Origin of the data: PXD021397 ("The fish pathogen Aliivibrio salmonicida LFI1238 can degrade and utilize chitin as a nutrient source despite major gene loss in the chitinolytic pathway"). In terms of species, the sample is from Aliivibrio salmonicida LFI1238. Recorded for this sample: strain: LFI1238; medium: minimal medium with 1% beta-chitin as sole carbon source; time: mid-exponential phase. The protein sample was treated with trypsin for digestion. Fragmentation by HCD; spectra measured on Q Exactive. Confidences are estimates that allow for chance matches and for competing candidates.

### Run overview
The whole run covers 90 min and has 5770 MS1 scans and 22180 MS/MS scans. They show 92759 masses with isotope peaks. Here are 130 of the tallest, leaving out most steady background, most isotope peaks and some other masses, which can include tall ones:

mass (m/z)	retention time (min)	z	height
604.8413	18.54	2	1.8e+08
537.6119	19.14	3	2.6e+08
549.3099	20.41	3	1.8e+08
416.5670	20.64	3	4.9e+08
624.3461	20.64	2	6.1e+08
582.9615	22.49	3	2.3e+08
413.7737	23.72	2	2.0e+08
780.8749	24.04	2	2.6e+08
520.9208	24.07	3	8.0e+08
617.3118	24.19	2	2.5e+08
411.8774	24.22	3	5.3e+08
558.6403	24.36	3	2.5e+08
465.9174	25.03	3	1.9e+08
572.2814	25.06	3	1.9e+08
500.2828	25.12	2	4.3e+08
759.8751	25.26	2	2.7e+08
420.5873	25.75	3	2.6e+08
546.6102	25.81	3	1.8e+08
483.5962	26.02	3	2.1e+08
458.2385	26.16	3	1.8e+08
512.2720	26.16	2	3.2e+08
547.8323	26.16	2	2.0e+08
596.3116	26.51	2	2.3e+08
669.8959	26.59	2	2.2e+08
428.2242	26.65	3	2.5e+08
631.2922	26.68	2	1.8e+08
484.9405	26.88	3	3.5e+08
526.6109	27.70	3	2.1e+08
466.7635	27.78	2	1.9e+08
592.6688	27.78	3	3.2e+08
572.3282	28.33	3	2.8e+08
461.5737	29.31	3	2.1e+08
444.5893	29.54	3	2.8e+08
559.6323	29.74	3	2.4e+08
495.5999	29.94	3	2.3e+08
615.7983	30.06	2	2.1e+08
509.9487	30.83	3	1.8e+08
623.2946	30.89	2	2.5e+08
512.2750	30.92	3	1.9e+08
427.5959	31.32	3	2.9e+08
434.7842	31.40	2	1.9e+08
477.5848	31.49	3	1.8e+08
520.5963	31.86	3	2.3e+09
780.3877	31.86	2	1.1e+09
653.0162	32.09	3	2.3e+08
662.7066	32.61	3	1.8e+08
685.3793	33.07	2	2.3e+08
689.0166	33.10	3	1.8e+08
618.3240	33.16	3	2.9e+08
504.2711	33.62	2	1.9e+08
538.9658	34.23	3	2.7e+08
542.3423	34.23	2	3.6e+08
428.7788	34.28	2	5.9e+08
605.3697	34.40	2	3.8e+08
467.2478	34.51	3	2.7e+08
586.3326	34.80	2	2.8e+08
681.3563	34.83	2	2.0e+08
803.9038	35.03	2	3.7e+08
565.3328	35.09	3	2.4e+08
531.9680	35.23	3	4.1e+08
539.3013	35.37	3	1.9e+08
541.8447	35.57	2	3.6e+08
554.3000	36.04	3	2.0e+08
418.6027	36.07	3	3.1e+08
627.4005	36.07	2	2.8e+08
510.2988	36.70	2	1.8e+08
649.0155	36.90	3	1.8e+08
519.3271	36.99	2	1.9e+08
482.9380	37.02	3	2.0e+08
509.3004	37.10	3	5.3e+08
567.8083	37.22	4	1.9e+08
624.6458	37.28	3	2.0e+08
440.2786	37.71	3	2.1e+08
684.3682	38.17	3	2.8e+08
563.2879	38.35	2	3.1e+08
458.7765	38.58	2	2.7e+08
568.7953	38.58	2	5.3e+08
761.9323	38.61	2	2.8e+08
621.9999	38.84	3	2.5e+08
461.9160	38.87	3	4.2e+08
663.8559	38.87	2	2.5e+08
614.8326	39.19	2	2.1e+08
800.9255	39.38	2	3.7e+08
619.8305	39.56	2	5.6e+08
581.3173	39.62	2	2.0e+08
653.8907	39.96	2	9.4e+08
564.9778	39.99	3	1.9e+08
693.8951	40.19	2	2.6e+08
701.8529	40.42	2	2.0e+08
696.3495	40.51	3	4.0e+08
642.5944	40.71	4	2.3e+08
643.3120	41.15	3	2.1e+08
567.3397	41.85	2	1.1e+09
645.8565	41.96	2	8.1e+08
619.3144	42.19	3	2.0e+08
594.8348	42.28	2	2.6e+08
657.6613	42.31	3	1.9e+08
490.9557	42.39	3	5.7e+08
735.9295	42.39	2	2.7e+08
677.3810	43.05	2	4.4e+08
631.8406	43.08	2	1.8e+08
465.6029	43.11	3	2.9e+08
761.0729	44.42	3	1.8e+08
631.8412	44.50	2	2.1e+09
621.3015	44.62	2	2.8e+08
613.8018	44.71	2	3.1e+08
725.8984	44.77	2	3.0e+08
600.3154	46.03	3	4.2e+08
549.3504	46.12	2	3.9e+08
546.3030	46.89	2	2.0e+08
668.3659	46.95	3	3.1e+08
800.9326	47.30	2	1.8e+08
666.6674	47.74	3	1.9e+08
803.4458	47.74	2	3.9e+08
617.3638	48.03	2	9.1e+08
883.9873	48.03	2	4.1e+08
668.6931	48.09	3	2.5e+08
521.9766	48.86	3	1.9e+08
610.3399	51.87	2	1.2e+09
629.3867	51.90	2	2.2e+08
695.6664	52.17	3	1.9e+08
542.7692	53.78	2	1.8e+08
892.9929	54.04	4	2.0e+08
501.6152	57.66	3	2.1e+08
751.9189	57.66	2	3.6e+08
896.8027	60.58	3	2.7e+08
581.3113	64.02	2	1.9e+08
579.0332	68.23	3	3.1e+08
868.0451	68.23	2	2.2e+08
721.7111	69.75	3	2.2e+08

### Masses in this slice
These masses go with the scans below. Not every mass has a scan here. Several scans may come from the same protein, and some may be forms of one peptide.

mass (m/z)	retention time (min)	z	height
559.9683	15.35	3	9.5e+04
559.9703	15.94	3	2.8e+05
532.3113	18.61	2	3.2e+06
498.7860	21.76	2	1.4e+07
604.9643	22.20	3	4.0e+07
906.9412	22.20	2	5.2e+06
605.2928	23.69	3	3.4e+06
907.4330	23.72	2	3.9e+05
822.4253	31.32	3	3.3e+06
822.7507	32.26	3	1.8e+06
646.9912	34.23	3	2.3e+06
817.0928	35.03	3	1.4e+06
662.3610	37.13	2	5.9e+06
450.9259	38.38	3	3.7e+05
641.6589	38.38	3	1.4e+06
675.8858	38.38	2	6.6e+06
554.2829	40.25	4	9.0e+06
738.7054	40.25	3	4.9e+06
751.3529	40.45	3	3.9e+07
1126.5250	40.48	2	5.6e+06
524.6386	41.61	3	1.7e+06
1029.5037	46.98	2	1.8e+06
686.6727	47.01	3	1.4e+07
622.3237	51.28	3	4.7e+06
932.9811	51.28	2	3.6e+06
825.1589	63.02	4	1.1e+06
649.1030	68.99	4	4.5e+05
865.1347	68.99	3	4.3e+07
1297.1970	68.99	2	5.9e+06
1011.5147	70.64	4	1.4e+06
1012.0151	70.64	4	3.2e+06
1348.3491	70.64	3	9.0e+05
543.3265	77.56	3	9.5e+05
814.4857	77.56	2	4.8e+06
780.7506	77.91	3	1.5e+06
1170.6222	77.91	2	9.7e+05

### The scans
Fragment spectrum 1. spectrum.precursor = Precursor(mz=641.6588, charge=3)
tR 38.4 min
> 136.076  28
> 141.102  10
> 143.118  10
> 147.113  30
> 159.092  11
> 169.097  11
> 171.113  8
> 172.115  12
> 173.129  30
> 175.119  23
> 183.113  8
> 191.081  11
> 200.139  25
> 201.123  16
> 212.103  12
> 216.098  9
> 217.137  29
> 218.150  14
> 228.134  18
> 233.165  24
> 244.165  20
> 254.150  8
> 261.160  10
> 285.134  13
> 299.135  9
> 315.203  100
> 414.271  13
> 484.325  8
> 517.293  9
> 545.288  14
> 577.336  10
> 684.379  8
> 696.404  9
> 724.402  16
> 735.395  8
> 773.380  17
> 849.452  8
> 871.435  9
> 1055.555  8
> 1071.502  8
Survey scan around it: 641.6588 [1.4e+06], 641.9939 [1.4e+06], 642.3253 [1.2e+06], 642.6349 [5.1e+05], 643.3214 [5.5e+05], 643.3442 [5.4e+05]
Rank 1: LFFHPMPNSQFYVPAK (99%)
From: DUF2971 domain-containing protein (VSAL_I0027, B6ENY0)
Ion assignments:
Imm-Y: 136.076
internal PA-CO: 141.102
y1: 147.113
internal PA: 169.097
y2-H2O: 200.139
y2-NH3: 201.123
internal PN: 212.103
internal SQ: 216.098
y2: 218.150
a2: 233.165
b2: 261.160
internal FH: 285.134
internal PNS: 299.135
y3: 315.203
y4: 414.271
a4: 517.293
b4: 545.288
y5: 577.336
y6: 724.402
b6: 773.380
b9: 1071.502

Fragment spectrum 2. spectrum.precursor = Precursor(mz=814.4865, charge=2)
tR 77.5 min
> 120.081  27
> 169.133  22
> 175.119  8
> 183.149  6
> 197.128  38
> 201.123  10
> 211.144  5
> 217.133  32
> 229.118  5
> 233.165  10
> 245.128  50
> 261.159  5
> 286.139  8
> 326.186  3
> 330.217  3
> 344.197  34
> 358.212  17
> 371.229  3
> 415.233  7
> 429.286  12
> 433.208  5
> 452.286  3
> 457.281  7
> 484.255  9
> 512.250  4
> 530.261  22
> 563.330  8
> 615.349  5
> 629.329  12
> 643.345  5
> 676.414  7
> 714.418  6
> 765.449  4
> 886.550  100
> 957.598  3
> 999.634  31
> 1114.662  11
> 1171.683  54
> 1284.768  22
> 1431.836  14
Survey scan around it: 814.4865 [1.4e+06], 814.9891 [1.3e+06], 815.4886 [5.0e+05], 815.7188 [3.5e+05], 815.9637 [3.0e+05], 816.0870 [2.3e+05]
Rank 1: VPFIGDIPILGALFR (99%)
From: Type II/III secretion system protein (VSAL_II0369, B6EQZ3)
Ion assignments:
Imm-F: 120.081
a2: 169.133
y1: 175.119
internal IP-CO: 183.149
b2: 197.128
internal DI-CO: 201.123
internal IP: 211.144
internal PF-CO: 217.133
internal DI: 229.118
internal FI-CO: 233.165
internal PF: 245.128
internal FI: 261.159
internal IGD: 286.139
b3-H2O: 326.186
b3: 344.197
internal PFI: 358.212
internal PFIG: 415.233
a4: 429.286
internal FIGD: 433.208
internal PILGA: 452.286
b4: 457.281
internal PFIGD: 530.261
y5: 563.330
b6: 629.329
internal PFIGDI: 643.345
y6: 676.414
y8: 886.550
y9: 999.634
y10: 1114.662
y11: 1171.683
y12: 1284.768
y13: 1431.836

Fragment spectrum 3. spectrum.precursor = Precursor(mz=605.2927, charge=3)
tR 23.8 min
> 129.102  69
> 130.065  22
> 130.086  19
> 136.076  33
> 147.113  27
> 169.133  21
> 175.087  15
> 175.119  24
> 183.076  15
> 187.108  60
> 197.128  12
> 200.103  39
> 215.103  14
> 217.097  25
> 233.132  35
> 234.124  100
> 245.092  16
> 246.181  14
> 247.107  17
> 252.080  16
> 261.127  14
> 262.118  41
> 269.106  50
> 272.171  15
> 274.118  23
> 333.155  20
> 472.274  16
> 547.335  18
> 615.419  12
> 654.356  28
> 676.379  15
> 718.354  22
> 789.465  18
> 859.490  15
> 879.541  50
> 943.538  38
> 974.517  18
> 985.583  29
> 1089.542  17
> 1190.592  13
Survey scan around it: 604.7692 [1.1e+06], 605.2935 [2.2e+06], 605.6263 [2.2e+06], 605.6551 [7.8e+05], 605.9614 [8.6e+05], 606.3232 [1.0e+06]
Rank 1: NFAQYTDN[Deamidated]DEGKALVK (99%)
From: Phosphoenolpyruvate carboxykinase (ATP) (pckA, B6EGP7)
Ion assignments:
y1-H2O: 129.102
y1-NH3: 130.086
Imm-Y: 136.076
y1: 147.113
a2: 234.124
b2-NH3: 245.092
y2: 246.181
b2: 262.118
b3: 333.155
y6: 615.419
y8: 859.490
y9: 974.517
y10: 1089.542
y11: 1190.592

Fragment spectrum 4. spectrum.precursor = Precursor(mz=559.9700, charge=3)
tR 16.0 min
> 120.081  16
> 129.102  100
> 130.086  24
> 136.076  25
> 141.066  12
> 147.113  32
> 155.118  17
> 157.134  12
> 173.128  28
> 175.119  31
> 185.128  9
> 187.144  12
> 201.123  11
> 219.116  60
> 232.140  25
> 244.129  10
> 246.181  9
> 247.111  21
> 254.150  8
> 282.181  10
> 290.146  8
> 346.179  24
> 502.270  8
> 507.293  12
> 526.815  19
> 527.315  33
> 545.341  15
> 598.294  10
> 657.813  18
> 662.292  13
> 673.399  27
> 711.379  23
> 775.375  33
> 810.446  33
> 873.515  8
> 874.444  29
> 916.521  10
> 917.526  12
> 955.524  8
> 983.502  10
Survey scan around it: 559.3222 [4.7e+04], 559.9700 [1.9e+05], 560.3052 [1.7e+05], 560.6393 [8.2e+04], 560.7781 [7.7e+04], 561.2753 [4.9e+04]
Rank 1: KGSAIEHN[Deamidated]GKVYFVK (55%)
From: Elongation factor P-like protein (VSAL_I1536, B6ELB8), if the peptide is right
Ion assignments:
Imm-F: 120.081
y1-H2O: 129.102
y1-NH3: 130.086
Imm-Y: 136.076
y1: 147.113
y2: 246.181
y8: 955.524

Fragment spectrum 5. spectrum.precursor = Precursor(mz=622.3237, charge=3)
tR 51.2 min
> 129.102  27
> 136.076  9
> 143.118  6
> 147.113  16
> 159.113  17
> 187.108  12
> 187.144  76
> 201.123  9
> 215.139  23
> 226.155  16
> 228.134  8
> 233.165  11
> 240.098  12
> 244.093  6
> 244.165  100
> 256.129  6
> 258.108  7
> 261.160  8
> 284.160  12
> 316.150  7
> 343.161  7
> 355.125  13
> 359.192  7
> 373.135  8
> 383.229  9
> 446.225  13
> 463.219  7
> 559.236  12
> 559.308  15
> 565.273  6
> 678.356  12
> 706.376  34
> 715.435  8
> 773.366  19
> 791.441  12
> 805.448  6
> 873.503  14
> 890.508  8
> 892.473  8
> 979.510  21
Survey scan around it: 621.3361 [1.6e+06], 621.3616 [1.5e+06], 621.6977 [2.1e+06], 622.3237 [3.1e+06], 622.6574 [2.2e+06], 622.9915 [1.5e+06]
Rank 1: TISVEQDISSVFLSDPK (99%)
From: Type II/III secretion system protein (VSAL_II0369, B6EQZ3)
Ion assignments:
y1-H2O: 129.102
y1: 147.113
internal SV-CO: 159.113
internal SV: 187.108
a2: 187.144
internal IS: 201.123
b2: 215.139
y2-H2O: 226.155
internal FL-CO: 233.165
internal EQ-H2O: 240.098
internal QD: 244.093
y2: 244.165
internal EQ: 258.108
internal FL: 261.160
b3-H2O: 284.160
internal SVE: 316.150
internal EQD-H2O: 355.125
y3: 359.192
internal EQD: 373.135
b4-H2O: 383.229
y4: 446.225
internal FLSD: 463.219
y5: 559.308
y6: 706.376
b7: 773.366
y7: 805.448
y8: 892.473
y9: 979.510
Another precursor seems to contribute: VQAEHLIVVSAIDNLLK (3+), giving b2 228.134, b5 565.273, b6 678.356, y6 715.435, b7 791.441, y8 873.503, b8 890.508

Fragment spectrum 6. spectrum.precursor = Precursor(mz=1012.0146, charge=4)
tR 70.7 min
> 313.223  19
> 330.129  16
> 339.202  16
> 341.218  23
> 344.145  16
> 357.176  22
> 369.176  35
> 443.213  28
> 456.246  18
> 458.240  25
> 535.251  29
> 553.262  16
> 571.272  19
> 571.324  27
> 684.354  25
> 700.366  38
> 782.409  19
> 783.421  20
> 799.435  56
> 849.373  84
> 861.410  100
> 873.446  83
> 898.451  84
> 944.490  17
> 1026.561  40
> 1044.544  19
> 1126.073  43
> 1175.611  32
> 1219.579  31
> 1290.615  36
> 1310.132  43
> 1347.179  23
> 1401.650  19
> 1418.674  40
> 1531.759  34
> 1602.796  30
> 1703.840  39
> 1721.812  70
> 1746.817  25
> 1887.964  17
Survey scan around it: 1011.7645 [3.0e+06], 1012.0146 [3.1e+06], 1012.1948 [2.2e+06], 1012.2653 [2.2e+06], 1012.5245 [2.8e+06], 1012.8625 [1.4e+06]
Rank 1: NIPVFNLEVPTSLPGVDTSILDPRDTYTDPLQWDSK as its M+2 isotope (55%) or NIPVFN[Deamidated]LEVPTSLPGVDTSILDPRDTYTDPLQWDSK as its M+1 isotope (5%)
Either deamidation, or the instrument picked a heavier isotope.
From: Phosphoenolpyruvate carboxykinase (ATP) (pckA, B6EGP7), if the peptide is right
Ion assignments for the leading candidate:
internal PLQ: 339.202
internal NLE: 357.176
internal PGVD: 369.176
internal NLEV: 456.246
internal PVFN: 458.240
y4: 535.251
b5: 571.324
internal PVFNLE: 700.366
y14 2+: 861.410
y7: 873.446
b9: 1026.561
y23 2+: 1310.132
y14: 1721.812

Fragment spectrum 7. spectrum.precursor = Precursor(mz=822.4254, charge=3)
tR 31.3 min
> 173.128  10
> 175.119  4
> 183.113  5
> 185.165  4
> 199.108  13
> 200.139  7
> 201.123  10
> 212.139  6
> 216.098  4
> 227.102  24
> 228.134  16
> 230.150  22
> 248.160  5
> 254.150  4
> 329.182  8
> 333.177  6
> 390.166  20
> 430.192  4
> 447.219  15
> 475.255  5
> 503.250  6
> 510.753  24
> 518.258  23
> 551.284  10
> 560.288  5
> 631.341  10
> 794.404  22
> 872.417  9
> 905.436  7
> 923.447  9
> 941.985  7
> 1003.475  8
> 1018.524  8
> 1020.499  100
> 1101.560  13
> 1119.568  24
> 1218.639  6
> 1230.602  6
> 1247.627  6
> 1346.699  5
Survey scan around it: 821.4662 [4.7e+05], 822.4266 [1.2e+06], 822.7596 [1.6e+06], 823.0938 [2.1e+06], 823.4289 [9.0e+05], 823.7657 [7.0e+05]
Rank 1: TKPATM[Oxidation]TTGLTVQVPEYIANGEK (99%)
From: Elongation factor P-like protein (VSAL_I1536, B6ELB8)
Ion assignments:
internal TV-CO: 173.128
internal TV-H2O: 183.113
internal PE-CO: 199.108
internal VQ-CO: 200.139
internal TV: 201.123
b2-H2O: 212.139
internal PE: 227.102
internal VQ: 228.134
b2: 230.150
internal TVQ: 329.182
y3: 333.177
internal PEY: 390.166
y4-NH3: 430.192
y4: 447.219
internal PEYI: 503.250
y9 2+: 510.753
y5: 518.258
b11-H2O 2+: 551.284
b11 2+: 560.288
y6: 631.341
y7: 794.404
b9: 905.436
y8: 923.447
y9-NH3: 1003.475
b10: 1018.524
y9: 1020.499
b11-H2O: 1101.560
b11: 1119.568
b12: 1218.639
y11-NH3: 1230.602
y11: 1247.627
b13: 1346.699

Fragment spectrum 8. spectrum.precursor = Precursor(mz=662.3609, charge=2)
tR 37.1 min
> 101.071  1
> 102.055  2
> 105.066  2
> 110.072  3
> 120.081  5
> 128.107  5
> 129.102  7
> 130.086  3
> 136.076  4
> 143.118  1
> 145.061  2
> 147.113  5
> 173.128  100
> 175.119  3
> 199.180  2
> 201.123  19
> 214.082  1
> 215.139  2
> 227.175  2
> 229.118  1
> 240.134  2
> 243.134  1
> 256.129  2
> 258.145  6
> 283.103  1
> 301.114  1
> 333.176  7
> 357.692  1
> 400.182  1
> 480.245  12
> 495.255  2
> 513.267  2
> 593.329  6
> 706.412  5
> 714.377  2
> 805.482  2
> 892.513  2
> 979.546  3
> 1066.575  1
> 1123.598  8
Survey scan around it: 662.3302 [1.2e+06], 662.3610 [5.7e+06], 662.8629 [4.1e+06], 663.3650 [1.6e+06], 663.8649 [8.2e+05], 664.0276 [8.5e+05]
Rank 1: SIGSSSVLIFGEK (99%)
From: Type II/III secretion system protein (VSAL_II0369, B6EQZ3)
Ion assignments:
Imm-E: 102.055
Imm-F: 120.081
y1-H2O: 129.102
y1-NH3: 130.086
internal GS: 145.061
y1: 147.113
a2: 173.128
internal LI-CO: 199.180
b2: 201.123
internal LI: 227.175
b3-H2O: 240.134
b3: 258.145
y3: 333.176
y4: 480.245
y5: 593.329
y6: 706.412
y7: 805.482
y8: 892.513
y9: 979.546
y10: 1066.575
y11: 1123.598

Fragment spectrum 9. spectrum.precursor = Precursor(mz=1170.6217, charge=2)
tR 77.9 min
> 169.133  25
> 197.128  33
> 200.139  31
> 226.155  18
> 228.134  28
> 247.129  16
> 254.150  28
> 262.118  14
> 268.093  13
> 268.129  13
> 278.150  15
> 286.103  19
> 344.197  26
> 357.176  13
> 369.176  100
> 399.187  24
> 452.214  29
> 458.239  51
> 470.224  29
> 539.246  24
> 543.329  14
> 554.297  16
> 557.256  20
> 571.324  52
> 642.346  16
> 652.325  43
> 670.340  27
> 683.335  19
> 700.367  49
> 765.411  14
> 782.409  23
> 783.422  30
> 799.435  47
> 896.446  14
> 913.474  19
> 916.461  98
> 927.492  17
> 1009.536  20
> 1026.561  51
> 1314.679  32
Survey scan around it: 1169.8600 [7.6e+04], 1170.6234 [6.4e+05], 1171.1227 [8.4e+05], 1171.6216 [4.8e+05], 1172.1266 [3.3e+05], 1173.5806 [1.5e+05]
Rank 1: NIPVFNLEVPTSLPGVDTSILD (90%)
From: Phosphoenolpyruvate carboxykinase (ATP) (pckA, B6EGP7)
Ion assignments:
a2: 200.139
b2: 228.134
y2: 247.129
internal PGV: 254.150
internal PVF: 344.197
internal NLE: 357.176
internal PGVD: 369.176
internal PVFN: 458.239
internal PGVDT: 470.224
a5: 543.329
b5-NH3: 554.297
internal PGVDTS: 557.256
b5: 571.324
internal PVFNLE: 700.367
y9: 916.461
b8: 927.492
b9-NH3: 1009.536
b9: 1026.561
y13: 1314.679

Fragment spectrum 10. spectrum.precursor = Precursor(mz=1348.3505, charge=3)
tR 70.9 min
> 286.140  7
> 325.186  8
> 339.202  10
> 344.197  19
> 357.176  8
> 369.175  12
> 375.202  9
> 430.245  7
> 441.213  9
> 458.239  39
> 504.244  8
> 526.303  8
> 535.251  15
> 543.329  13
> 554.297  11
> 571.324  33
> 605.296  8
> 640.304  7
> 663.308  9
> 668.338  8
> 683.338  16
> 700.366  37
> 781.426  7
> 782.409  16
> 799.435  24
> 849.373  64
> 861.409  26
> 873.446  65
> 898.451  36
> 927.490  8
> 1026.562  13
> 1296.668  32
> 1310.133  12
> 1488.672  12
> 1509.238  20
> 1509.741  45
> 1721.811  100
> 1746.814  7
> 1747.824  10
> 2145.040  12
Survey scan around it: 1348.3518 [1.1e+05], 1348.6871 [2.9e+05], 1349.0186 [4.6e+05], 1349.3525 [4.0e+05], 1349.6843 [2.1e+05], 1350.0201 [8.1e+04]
Compared with scan 9, the neutral mass is about 1702.80 Da heavier. The peaks in common include that scan's b5, b8 and b9.
Rank 1: NIPVFNLEVPTSLPGVDTSILDPRDTYTDPLQWDSK (90%)
From: Phosphoenolpyruvate carboxykinase (ATP) (pckA, B6EGP7)
Ion assignments:
internal PTS: 286.140
b3: 325.186
internal PLQ: 339.202
internal PVF: 344.197
internal NLE: 357.176
internal PGVD: 369.175
internal FNL: 375.202
internal PVFN: 458.239
internal FNLE: 504.244
y4: 535.251
a5: 543.329
b5-NH3: 554.297
b5: 571.324
internal PLQWD: 640.304
y5: 663.308
b6-NH3: 668.338
internal PVFNLE: 700.366
b7-NH3: 781.426
y14 2+: 861.409
y7: 873.446
b8: 927.490
b9: 1026.562
y23 2+: 1310.133
y27 2+: 1509.238
y27 2+ M+1: 1509.741
y14: 1721.811

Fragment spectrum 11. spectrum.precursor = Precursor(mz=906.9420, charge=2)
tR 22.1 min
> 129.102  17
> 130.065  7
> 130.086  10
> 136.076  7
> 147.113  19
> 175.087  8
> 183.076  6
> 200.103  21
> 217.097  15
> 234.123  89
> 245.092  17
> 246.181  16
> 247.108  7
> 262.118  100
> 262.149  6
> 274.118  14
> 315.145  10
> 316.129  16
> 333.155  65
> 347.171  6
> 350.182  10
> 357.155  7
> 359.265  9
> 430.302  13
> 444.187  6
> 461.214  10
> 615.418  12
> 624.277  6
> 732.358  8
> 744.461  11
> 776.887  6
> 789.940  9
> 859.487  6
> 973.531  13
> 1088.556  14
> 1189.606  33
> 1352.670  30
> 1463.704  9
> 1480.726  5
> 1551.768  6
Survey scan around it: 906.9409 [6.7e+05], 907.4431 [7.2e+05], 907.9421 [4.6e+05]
Against scan 3, this peptide measures about 0.99 Da lighter. Shared peaks include scan 3's b2, b3, y1, y2, y6 and y8. Moved by the same mass: that scan's y9 to 973.531, y10 to 1088.556, y11 to 1189.606.
Rank 1: NFAQYTDNDEGKALVK (99%)
From: Phosphoenolpyruvate carboxykinase (ATP) (pckA, B6EGP7)
Ion assignments:
y1-H2O: 129.102
y1-NH3: 130.086
Imm-Y: 136.076
y1: 147.113
internal AQ: 200.103
a2: 234.123
b2-NH3: 245.092
y2: 246.181
b2: 262.118
b3-H2O: 315.145
b3-NH3: 316.129
b3: 333.155
internal FAQ: 347.171
y3: 359.265
y4: 430.302
b4-NH3: 444.187
b4: 461.214
y6: 615.418
b5: 624.277
y13-NH3 2+: 732.358
y7: 744.461
y8: 859.487
y9: 973.531
y10: 1088.556
y11: 1189.606
y12: 1352.670
y13-NH3: 1463.704
y13: 1480.726
y14: 1551.768

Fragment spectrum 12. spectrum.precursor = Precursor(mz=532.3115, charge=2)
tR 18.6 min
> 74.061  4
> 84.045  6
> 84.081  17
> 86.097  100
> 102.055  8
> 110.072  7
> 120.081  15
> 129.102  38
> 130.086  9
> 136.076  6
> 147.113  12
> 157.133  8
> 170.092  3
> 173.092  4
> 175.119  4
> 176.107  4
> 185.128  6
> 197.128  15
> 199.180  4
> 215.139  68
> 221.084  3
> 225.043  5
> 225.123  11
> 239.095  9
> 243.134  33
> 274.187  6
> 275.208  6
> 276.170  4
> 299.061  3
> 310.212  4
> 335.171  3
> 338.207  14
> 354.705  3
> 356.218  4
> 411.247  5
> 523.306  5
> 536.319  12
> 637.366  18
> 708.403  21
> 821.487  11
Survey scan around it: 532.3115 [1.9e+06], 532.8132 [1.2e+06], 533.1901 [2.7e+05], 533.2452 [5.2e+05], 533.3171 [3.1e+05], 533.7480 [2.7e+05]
Rank 1: ELLATGGFKK (99%)
From: Type II/III secretion system protein (VSAL_II0369, B6EQZ3)
Ion assignments:
Imm-T: 74.061
Imm-E-H2O: 84.045
Imm-K-NH3: 84.081
Imm-L/I: 86.097
a1: 102.055
Imm-F: 120.081
y1-H2O: 129.102
y1-NH3: 130.086
y1: 147.113
internal LA-CO: 157.133
internal AT: 173.092
internal LA: 185.128
a2: 215.139
b2-H2O: 225.123
b2: 243.134
y2: 275.208
internal FK: 276.170
b3-H2O: 338.207
y7 2+: 354.705
b3: 356.218
y8 2+: 411.247
prec-H2O 2+: 523.306
y5: 536.319
y6: 637.366
y7: 708.403
y8: 821.487

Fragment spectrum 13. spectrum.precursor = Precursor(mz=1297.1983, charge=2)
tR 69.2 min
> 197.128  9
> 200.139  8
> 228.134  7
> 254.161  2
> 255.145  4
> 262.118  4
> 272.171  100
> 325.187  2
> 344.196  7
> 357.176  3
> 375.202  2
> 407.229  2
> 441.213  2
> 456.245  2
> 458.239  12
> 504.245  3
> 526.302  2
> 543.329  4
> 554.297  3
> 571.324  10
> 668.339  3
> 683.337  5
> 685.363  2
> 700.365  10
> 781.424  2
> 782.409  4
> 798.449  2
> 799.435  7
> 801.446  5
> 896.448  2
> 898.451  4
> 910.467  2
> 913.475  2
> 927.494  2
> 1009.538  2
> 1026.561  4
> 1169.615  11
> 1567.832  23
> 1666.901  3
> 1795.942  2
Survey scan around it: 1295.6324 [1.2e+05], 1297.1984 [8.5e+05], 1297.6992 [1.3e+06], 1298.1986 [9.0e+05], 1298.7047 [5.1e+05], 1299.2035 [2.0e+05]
Relative to scan 9, this peptide measures about 253.15 Da heavier. Recurring here: that scan's b2, b5, b8 and b9. Shifted by that mass: scan 9's y9 to 1169.615 (y11 here), y13 to 1567.832 (y15 here).
Rank 1: NIPVFNLEVPTSLPGVDTSILDPR (90%)
From: Phosphoenolpyruvate carboxykinase (ATP) (pckA, B6EGP7)
Ion assignments:
internal PV: 197.128
a2: 200.139
b2: 228.134
y2-H2O: 254.161
y2-NH3: 255.145
internal FN: 262.118
y2: 272.171
b3: 325.187
internal PVF: 344.196
internal NLE: 357.176
internal FNL: 375.202
b4-NH3: 407.229
internal NLEV: 456.245
internal PVFN: 458.239
internal FNLE: 504.245
a5: 543.329
b5-NH3: 554.297
b5: 571.324
b6-NH3: 668.339
b6: 685.363
internal PVFNLE: 700.365
b7-NH3: 781.424
b7: 798.449
y7: 801.446
b8-NH3: 910.467
b8: 927.494
b9-NH3: 1009.538
b9: 1026.561
y11: 1169.615
y15: 1567.832
y16: 1666.901
y17: 1795.942

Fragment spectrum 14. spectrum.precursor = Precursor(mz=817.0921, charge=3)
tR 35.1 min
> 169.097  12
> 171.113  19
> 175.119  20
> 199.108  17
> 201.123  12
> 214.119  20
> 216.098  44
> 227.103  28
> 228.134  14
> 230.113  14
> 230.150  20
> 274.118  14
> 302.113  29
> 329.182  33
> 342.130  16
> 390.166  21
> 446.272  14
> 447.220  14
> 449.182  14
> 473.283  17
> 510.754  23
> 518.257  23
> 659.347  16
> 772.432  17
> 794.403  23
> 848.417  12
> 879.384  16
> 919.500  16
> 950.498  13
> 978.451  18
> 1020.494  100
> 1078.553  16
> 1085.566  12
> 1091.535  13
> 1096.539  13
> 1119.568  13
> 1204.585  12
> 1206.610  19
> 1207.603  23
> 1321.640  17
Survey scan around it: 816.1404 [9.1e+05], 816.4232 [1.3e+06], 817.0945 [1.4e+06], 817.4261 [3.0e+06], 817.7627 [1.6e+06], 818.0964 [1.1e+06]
Relative to scan 7, this peptide measures about 16.00 Da lighter. Shared peaks include that scan's b2, y4, y5, y7, y9 and y9 2+.
Rank 1: TKPATMTTGLTVQVPEYIANGEK (90%)
From: Elongation factor P-like protein (VSAL_I1536, B6ELB8)
Ion assignments:
b2: 230.150
internal TVQ: 329.182
internal PEY: 390.166
y4: 447.220
y9 2+: 510.754
y5: 518.257
y7: 794.403
y9: 1020.494
b21-H2O 2+: 1078.553
b11-H2O: 1085.566
y10: 1119.568

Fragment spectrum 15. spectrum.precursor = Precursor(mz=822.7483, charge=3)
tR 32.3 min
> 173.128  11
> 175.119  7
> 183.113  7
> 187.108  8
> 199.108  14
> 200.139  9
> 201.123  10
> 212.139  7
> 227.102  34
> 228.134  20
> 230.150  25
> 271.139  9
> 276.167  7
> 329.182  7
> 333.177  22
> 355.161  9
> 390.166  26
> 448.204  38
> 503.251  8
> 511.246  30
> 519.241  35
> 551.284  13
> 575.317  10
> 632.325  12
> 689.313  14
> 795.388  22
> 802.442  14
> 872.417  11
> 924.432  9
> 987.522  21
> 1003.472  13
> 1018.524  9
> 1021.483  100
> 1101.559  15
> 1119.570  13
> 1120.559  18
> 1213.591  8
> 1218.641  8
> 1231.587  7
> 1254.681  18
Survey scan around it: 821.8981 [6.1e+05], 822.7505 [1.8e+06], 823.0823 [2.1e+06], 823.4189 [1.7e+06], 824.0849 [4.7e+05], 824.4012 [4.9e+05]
Compared with scan 7, the neutral mass is about 0.97 Da heavier. Recurring here: scan 7's b2, b10, b11, b12 and y3. Moved by the same mass, divided by the ion's charge: that scan's y6 to 632.325, y7 to 795.388, y8 to 924.432, y9 to 1021.483, y9 2+ to 511.246.
Rank 1: TKPATM[Oxidation]TTGLTVQVPEYIAN[Deamidated]GEK (90%)
From: Elongation factor P-like protein (VSAL_I1536, B6ELB8)
Ion assignments:
internal TV-CO: 173.128
internal TV-H2O: 183.113
internal PE-CO: 199.108
internal VQ-CO: 200.139
internal TV: 201.123
b2-H2O: 212.139
internal PE: 227.102
internal VQ: 228.134
b2: 230.150
internal TVQ: 329.182
y3: 333.177
internal PEY: 390.166
y4: 448.204
internal PEYI: 503.251
y9 2+: 511.246
y5: 519.241
b11-H2O 2+: 551.284
y6: 632.325
internal PEYIAN[Deamidated]: 689.313
y7: 795.388
y8: 924.432
y9-H2O: 1003.472
b10: 1018.524
y9: 1021.483
b11-H2O: 1101.559
b11: 1119.570
y10: 1120.559
b12: 1218.641
y11-NH3: 1231.587

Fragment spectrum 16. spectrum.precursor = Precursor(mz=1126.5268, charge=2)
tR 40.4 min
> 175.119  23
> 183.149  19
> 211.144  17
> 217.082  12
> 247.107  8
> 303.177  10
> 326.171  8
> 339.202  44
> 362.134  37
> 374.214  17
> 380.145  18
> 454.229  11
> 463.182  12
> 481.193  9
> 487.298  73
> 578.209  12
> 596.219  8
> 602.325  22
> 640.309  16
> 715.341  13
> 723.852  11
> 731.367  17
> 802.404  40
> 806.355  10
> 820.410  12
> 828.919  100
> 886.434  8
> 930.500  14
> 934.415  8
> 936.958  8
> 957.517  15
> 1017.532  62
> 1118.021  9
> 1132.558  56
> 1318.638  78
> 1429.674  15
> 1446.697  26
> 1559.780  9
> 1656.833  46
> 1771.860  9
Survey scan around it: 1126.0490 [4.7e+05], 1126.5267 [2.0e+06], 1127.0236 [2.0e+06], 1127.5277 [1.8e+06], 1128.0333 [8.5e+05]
Rank 1: DTYTDPLQWDSKAEDLAQR (99%)
From: Phosphoenolpyruvate carboxykinase (ATP) (pckA, B6EGP7)
Ion assignments:
y1: 175.119
internal PL-CO: 183.149
internal PL: 211.144
b2: 217.082
y2: 303.177
internal DPL: 326.171
internal PLQ: 339.202
b3-H2O: 362.134
y3: 374.214
b3: 380.145
internal DPLQ: 454.229
b4-H2O: 463.182
b4: 481.193
y4: 487.298
b5-H2O: 578.209
b5: 596.219
y5: 602.325
internal PLQWD: 640.309
y12-NH3 2+: 715.341
y12 2+: 723.852
y6: 731.367
y7: 802.404
b7: 806.355
y14-NH3 2+: 820.410
y14 2+: 828.919
y15 2+: 886.434
y8: 930.500
b8: 934.415
y16 2+: 936.958
y9: 1017.532
prec-NH3 2+: 1118.021
y10: 1132.558
y11: 1318.638
y12-NH3: 1429.674
y12: 1446.697
y13: 1559.780
y14: 1656.833
y15: 1771.860

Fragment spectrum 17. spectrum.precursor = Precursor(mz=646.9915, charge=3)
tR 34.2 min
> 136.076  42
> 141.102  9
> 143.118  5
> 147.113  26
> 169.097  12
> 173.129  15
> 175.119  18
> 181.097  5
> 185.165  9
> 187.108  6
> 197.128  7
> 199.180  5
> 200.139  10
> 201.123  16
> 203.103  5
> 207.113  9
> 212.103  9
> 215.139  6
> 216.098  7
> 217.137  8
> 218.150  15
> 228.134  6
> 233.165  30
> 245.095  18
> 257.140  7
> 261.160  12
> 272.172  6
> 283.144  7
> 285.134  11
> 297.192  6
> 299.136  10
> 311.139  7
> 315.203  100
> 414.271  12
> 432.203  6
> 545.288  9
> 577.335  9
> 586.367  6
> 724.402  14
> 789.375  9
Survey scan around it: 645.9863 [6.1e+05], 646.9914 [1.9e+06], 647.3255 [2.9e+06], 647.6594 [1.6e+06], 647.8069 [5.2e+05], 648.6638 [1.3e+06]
Relative to scan 1, this peptide measures about 16.00 Da heavier. The peaks in common include that scan's b2, b4, y1, y2, y3, y4, y5 and y6. Shifted by that mass: scan 1's b6 to 789.375.
Rank 1: LFFHPM[Oxidation]PNSQFYVPAK (99%)
From: DUF2971 domain-containing protein (VSAL_I0027, B6ENY0)
Ion assignments:
Imm-Y: 136.076
internal PA-CO: 141.102
y1: 147.113
internal PA: 169.097
internal VP: 197.128
y2-H2O: 200.139
y2-NH3: 201.123
internal PN: 212.103
internal SQ: 216.098
y2: 218.150
a2: 233.165
internal PM[Oxidation]: 245.095
internal FH-CO: 257.140
b2: 261.160
internal FY-CO: 283.144
internal FH: 285.134
y3-H2O: 297.192
internal PNS: 299.136
internal FY: 311.139
y3: 315.203
y4: 414.271
internal FFH: 432.203
b4: 545.288
y5: 577.335
y6: 724.402
b6: 789.375

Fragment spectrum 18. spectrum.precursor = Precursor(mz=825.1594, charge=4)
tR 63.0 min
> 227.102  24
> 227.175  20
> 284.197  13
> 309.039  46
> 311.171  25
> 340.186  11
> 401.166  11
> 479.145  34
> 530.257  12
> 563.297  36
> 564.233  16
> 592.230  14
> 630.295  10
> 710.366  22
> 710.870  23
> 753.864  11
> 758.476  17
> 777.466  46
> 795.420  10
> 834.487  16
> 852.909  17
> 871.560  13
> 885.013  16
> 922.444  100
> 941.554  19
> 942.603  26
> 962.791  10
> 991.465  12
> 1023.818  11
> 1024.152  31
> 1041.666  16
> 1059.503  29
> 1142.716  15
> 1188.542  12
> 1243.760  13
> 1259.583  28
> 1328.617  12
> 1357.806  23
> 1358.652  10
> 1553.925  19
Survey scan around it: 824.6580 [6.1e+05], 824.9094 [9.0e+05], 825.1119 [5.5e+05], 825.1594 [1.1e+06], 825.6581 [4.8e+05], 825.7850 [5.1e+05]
Rank 1: unknown

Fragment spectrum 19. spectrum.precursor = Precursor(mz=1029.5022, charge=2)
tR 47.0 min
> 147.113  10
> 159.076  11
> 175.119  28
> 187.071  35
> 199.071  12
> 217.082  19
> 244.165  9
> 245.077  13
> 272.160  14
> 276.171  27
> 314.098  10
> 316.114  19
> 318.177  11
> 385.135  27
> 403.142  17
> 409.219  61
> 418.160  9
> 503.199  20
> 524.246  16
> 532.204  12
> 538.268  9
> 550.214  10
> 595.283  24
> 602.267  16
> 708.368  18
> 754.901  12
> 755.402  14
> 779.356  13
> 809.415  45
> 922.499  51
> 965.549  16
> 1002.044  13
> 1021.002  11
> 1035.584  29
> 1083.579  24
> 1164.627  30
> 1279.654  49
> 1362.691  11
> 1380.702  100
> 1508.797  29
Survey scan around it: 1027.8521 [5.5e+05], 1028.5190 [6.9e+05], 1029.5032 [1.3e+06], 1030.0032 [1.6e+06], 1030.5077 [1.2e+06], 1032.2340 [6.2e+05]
Rank 1: ADESFKTDEIITLADFSR (99%)
From: Elongation factor P-like protein (VSAL_I1536, B6ELB8)
Ion assignments:
a2: 159.076
y1: 175.119
b2: 187.071
internal ES-H2O: 199.071
internal ES: 217.082
internal DE: 245.077
internal FK: 276.171
b3: 316.114
b4-H2O: 385.135
b4: 403.142
y3: 409.219
y4: 524.246
b5-H2O: 532.204
b5: 550.214
y5: 595.283
y6: 708.368
y13 2+: 754.901
y13 2+ M+1: 755.402
b7: 779.356
y7: 809.415
y8: 922.499
y9: 1035.584
y10: 1164.627
y11: 1279.654
y12-H2O: 1362.691
y12: 1380.702
y13: 1508.797

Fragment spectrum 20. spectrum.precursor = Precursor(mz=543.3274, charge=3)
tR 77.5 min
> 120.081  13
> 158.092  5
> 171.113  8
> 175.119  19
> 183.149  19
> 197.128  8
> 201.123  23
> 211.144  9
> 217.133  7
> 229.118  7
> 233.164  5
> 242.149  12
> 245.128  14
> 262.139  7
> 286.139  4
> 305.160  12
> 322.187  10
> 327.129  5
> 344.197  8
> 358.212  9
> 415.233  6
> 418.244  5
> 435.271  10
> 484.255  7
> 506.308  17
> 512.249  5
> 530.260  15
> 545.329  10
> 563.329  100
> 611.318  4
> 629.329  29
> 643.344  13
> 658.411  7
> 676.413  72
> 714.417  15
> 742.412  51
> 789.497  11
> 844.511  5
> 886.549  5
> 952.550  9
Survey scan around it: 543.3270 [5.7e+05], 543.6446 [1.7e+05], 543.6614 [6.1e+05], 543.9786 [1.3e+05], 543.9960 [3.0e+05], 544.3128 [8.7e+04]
Same neutral mass as scan 2, at another charge and at about the same time. Recurring here: scan 2's b2, b3, b6, y1, y5, y6 and y8.
Rank 1: VPFIGDIPILGALFR (90%)
From: Type II/III secretion system protein (VSAL_II0369, B6EQZ3)
Ion assignments:
Imm-F: 120.081
y1-NH3: 158.092
internal IG: 171.113
y1: 175.119
internal IP-CO: 183.149
b2: 197.128
internal DI-CO: 201.123
internal IP: 211.144
internal PF-CO: 217.133
internal DI: 229.118
internal LGA: 242.149
internal PF: 245.128
internal IGD: 286.139
y2-NH3: 305.160
y2: 322.187
b3: 344.197
internal PFI: 358.212
internal PFIG: 415.233
y3-NH3: 418.244
y3: 435.271
y4: 506.308
internal PFIGD: 530.260
y5: 563.329
b6-H2O: 611.318
b6: 629.329
internal PFIGDI: 643.344
y6: 676.413
a7: 714.417
b7: 742.412
y7: 789.497
y8: 886.549
b9: 952.550

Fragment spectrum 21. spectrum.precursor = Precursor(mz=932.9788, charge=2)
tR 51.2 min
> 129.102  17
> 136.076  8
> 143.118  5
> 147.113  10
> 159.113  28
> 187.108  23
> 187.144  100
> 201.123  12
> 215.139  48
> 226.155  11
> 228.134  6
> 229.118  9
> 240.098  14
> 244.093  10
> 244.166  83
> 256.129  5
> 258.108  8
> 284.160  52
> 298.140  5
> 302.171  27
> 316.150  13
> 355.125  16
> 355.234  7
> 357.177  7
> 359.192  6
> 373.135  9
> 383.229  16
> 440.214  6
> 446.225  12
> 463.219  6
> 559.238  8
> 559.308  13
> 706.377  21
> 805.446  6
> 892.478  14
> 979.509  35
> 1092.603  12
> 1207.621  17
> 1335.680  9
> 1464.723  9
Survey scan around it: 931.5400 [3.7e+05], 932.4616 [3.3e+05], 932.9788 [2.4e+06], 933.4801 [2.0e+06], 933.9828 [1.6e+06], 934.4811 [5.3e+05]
Same neutral mass as scan 5, at another charge and at about the same time. Shared peaks include scan 5's y2, y3, y4, y5, y6, y7, y8 and y9.
Rank 1: TISVEQDISSVFLSDPK (99%)
From: Type II/III secretion system protein (VSAL_II0369, B6EQZ3)
Ion assignments:
y1-H2O: 129.102
y1: 147.113
internal SV-CO: 159.113
internal SV: 187.108
a2: 187.144
internal IS: 201.123
b2: 215.139
y2-H2O: 226.155
internal VE: 229.118
internal EQ-H2O: 240.098
internal QD: 244.093
y2: 244.166
internal EQ: 258.108
b3-H2O: 284.160
internal SVE-H2O: 298.140
b3: 302.171
internal SVE: 316.150
internal EQD-H2O: 355.125
internal VEQ: 357.177
y3: 359.192
internal EQD: 373.135
b4-H2O: 383.229
y4: 446.225
internal FLSD: 463.219
y5: 559.308
y6: 706.377
y7: 805.446
y8: 892.478
y9: 979.509
y10: 1092.603
y11: 1207.621
y12: 1335.680
y13: 1464.723

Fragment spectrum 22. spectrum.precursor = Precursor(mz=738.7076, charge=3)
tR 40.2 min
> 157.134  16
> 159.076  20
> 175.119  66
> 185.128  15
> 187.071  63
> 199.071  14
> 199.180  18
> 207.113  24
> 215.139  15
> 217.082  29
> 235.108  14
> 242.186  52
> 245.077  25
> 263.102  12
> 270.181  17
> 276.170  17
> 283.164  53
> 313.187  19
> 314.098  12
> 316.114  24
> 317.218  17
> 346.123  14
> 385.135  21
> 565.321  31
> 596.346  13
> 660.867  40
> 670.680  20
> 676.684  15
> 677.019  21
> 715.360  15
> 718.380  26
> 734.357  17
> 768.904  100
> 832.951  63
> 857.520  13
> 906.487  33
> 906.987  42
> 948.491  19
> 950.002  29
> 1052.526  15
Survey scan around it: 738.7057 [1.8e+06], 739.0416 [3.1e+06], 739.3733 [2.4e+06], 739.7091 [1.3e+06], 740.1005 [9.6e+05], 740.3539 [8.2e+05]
Against scan 19, this peptide measures about 156.11 Da heavier. Recurring here: scan 19's b2, b3 and y1. Moved by the same mass, divided by the ion's charge: scan 19's y3 to 565.321 (y4 here), y13 2+ to 832.951 (y14 2+ here).
Rank 1: ADESFKTDEIITLADFSRR (99%)
From: Elongation factor P-like protein (VSAL_I1536, B6ELB8)
Ion assignments:
internal LA-CO: 157.134
a2: 159.076
y1: 175.119
internal LA: 185.128
b2: 187.071
internal ES-H2O: 199.071
internal SF-CO: 207.113
internal IT: 215.139
internal ES: 217.082
internal SF: 235.108
internal DE: 245.077
internal DF: 263.102
internal FK: 276.170
y4 2+: 283.164
b3: 316.114
internal TDE: 346.123
b4-H2O: 385.135
y4: 565.321
y10 2+: 596.346
y11 2+: 660.867
y17 3+: 676.684
y17 3+ M+1: 677.019
y12 2+: 718.380
y6-NH3: 734.357
y13 2+: 768.904
y14 2+: 832.951
y15 2+: 906.487
y15 2+ M+1: 906.987
y8-NH3: 948.491
y16 2+: 950.002

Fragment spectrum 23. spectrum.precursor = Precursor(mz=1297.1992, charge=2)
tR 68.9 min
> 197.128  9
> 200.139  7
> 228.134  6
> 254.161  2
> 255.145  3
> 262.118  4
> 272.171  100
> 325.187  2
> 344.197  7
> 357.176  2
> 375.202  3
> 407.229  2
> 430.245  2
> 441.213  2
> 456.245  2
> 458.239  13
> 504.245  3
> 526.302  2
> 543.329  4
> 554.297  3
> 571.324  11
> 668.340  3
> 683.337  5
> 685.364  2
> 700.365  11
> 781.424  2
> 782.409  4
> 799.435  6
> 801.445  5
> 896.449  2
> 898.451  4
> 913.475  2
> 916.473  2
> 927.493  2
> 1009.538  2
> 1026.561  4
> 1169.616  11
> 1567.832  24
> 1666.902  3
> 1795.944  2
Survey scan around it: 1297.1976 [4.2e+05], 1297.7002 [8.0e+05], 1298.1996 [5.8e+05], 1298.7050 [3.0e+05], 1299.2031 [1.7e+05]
Same precursor as scan 13 and at about the same time. Recurring here: scan 13's b8, b9, y2, y7, y11, y15, y16 and y17.
Rank 1: NIPVFNLEVPTSLPGVDTSILDPR (90%)
From: Phosphoenolpyruvate carboxykinase (ATP) (pckA, B6EGP7)
Ion assignments:
internal PV: 197.128
a2: 200.139
b2: 228.134
y2-H2O: 254.161
y2-NH3: 255.145
internal FN: 262.118
y2: 272.171
b3: 325.187
internal PVF: 344.197
internal NLE: 357.176
internal FNL: 375.202
b4-NH3: 407.229
internal NLEV: 456.245
internal PVFN: 458.239
internal FNLE: 504.245
a5: 543.329
b5-NH3: 554.297
b5: 571.324
b6-NH3: 668.340
b6: 685.364
internal PVFNLE: 700.365
b7-NH3: 781.424
y7: 801.445
y8: 916.473
b8: 927.493
b9-NH3: 1009.538
b9: 1026.561
y11: 1169.616
y15: 1567.832
y16: 1666.902
y17: 1795.944

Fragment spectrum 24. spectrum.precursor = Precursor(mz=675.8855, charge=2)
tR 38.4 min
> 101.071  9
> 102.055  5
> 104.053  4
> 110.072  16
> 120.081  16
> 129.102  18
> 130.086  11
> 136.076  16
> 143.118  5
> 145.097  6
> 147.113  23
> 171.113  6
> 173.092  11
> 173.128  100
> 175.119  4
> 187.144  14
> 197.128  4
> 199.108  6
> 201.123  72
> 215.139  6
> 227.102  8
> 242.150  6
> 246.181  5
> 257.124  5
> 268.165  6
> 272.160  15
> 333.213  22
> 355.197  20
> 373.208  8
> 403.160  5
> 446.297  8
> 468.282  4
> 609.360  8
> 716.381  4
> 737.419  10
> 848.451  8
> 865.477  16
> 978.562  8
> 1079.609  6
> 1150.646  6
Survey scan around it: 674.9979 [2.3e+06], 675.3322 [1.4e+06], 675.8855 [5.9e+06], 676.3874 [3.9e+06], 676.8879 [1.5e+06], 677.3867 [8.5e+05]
Rank 1: SLATIQQYISVK (99%)
From: Type II/III secretion system protein (VSAL_II0369, B6EQZ3)
Ion assignments:
Imm-Q: 101.071
y1-H2O: 129.102
y1-NH3: 130.086
Imm-Y: 136.076
internal AT-CO: 145.097
y1: 147.113
internal AT: 173.092
a2: 173.128
internal TI-CO: 187.144
internal TI-H2O: 197.128
b2: 201.123
internal TI: 215.139
internal IQ: 242.150
y2: 246.181
internal QQ: 257.124
b3: 272.160
y3: 333.213
b4-H2O: 355.197
b4: 373.208
y4: 446.297
b5-H2O: 468.282
y5: 609.360
y6: 737.419
y7-NH3: 848.451
y7: 865.477
y8: 978.562
y9: 1079.609
y10: 1150.646

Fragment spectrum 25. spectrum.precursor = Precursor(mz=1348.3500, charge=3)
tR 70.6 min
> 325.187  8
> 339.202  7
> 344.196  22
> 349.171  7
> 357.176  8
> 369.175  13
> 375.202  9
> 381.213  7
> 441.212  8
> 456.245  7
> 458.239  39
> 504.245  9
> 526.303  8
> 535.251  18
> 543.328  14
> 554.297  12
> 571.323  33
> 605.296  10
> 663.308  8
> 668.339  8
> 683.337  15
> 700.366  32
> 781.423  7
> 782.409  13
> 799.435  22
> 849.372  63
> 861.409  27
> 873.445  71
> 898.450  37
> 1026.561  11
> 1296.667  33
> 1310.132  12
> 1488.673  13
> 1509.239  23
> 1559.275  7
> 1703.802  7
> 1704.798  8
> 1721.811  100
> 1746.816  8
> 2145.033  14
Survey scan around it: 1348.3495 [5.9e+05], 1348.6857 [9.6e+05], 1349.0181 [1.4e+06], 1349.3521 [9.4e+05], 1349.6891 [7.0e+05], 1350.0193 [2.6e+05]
The same precursor as scan 10 and at about the same time. Recurring here: scan 10's b9, y4, y5, y7, y14, y14 2+, y23 2+ and y27 2+.
Rank 1: NIPVFNLEVPTSLPGVDTSILDPRDTYTDPLQWDSK (90%)
From: Phosphoenolpyruvate carboxykinase (ATP) (pckA, B6EGP7)
Ion assignments:
b3: 325.187
internal PLQ: 339.202
internal PVF: 344.196
y3: 349.171
internal NLE: 357.176
internal PGVD: 369.175
internal FNL: 375.202
internal NLEV: 456.245
internal PVFN: 458.239
internal FNLE: 504.245
y4: 535.251
a5: 543.328
b5-NH3: 554.297
b5: 571.323
y5: 663.308
b6-NH3: 668.339
internal PVFNLE: 700.366
b7-NH3: 781.423
y14 2+: 861.409
y7: 873.445
b9: 1026.561
y23 2+: 1310.132
y27 2+: 1509.239
y14-H2O: 1703.802
y14-NH3: 1704.798
y14: 1721.811

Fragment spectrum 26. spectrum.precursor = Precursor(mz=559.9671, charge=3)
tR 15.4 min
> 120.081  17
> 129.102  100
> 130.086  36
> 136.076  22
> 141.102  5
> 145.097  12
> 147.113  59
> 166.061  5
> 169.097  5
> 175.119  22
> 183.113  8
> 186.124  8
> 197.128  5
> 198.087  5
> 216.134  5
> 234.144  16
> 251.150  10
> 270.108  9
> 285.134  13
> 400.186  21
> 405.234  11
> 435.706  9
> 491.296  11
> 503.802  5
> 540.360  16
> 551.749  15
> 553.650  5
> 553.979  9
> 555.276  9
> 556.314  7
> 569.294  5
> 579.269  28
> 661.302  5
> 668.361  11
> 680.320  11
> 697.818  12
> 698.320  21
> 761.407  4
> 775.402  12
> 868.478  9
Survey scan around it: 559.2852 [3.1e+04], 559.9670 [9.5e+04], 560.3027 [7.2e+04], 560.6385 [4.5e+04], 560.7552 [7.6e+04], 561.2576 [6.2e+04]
Rank 1: KGSAIEHN[Deamidated]GKVYFVK (55%)
From: Elongation factor P-like protein (VSAL_I1536, B6ELB8), if the peptide is right
Ion assignments:
Imm-F: 120.081
y1-H2O: 129.102
y1-NH3: 130.086
Imm-Y: 136.076
y1: 147.113
b2-NH3: 169.097
b2: 186.124
y3 2+: 197.128
y4: 556.314
b6-NH3: 569.294
y14 2+: 775.402

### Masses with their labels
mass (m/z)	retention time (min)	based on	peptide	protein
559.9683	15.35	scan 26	KGSAIEHN[Deamidated]GKVYFVK (uncertain)	VSAL_I1536, if the peptide is right
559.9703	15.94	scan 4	KGSAIEHN[Deamidated]GKVYFVK (uncertain)	VSAL_I1536, if the peptide is right
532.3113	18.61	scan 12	ELLATGGFKK	Type II/III secretion system protein (B6EQZ3)
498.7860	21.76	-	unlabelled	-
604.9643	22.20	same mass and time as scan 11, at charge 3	NFAQYTDNDEGKALVK	pckA
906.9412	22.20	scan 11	NFAQYTDNDEGKALVK	pckA
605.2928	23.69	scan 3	NFAQYTDN[Deamidated]DEGKALVK	pckA
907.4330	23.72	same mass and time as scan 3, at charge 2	NFAQYTDN[Deamidated]DEGKALVK	pckA
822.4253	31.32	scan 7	TKPATM[Oxidation]TTGLTVQVPEYIANGEK	VSAL_I1536
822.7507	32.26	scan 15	TKPATM[Oxidation]TTGLTVQVPEYIAN[Deamidated]GEK	VSAL_I1536
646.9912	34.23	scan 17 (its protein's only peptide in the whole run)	LFFHPM[Oxidation]PNSQFYVPAK	DUF2971 domain-containing protein (B6ENY0) (rests on one peptide)
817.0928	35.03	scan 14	TKPATMTTGLTVQVPEYIANGEK	VSAL_I1536
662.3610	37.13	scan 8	SIGSSSVLIFGEK	Type II/III secretion system protein (B6EQZ3)
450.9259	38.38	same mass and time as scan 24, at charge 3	SLATIQQYISVK	Type II/III secretion system protein (B6EQZ3)
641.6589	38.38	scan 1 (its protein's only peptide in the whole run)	LFFHPMPNSQFYVPAK	DUF2971 domain-containing protein (B6ENY0) (rests on one peptide)
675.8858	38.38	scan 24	SLATIQQYISVK	Type II/III secretion system protein (B6EQZ3)
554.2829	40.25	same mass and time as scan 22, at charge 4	ADESFKTDEIITLADFSRR	VSAL_I1536
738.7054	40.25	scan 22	ADESFKTDEIITLADFSRR	VSAL_I1536
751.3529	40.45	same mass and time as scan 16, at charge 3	DTYTDPLQWDSKAEDLAQR	pckA
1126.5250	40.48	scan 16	DTYTDPLQWDSKAEDLAQR	pckA
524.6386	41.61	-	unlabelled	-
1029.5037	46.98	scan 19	ADESFKTDEIITLADFSR	VSAL_I1536
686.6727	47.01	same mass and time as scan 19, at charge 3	ADESFKTDEIITLADFSR	VSAL_I1536
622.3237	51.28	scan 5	TISVEQDISSVFLSDPK	Type II/III secretion system protein (B6EQZ3)
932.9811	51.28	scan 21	TISVEQDISSVFLSDPK	Type II/III secretion system protein (B6EQZ3)
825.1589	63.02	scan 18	unlabelled	-
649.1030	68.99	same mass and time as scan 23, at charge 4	NIPVFNLEVPTSLPGVDTSILDPR	pckA
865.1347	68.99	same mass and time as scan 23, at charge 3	NIPVFNLEVPTSLPGVDTSILDPR	pckA
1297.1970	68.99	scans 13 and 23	NIPVFNLEVPTSLPGVDTSILDPR	pckA
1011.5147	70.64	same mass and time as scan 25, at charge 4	NIPVFNLEVPTSLPGVDTSILDPRDTYTDPLQWDSK	pckA
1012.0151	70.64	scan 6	NIPVFNLEVPTSLPGVDTSILDPRDTYTDPLQWDSK as its M+2 isotope (uncertain)	pckA, if the peptide is right
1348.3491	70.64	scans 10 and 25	NIPVFNLEVPTSLPGVDTSILDPRDTYTDPLQWDSK	pckA
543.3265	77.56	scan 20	VPFIGDIPILGALFR	Type II/III secretion system protein (B6EQZ3)
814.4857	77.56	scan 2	VPFIGDIPILGALFR	Type II/III secretion system protein (B6EQZ3)
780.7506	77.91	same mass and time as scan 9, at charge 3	NIPVFNLEVPTSLPGVDTSILD	pckA
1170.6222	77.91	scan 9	NIPVFNLEVPTSLPGVDTSILD	pckA

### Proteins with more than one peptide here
- Scans 2, 5, 8, 12, 20, 21 and 24: 5 peptides of Type II/III secretion system protein (VSAL_II0369, B6EQZ3). These scans cover residues 39-55, 73-85, 99-110, 363-377 and 436-445 of its 445 residues.
- Scans 3, 9, 10, 11, 13, 16, 23 and 25: 5 peptides of Phosphoenolpyruvate carboxykinase (ATP) (pckA, B6EGP7). These scans cover residues 474-516 and 520-535 of its 541 residues. Scan 6 may belong here too.
- Scans 7, 14, 15, 19 and 22: 3 peptides of Elongation factor P-like protein (VSAL_I1536, B6ELB8). These scans cover residues 52-70 and 152-174 of its 188 residues. Scans 4 and 26 may belong here too.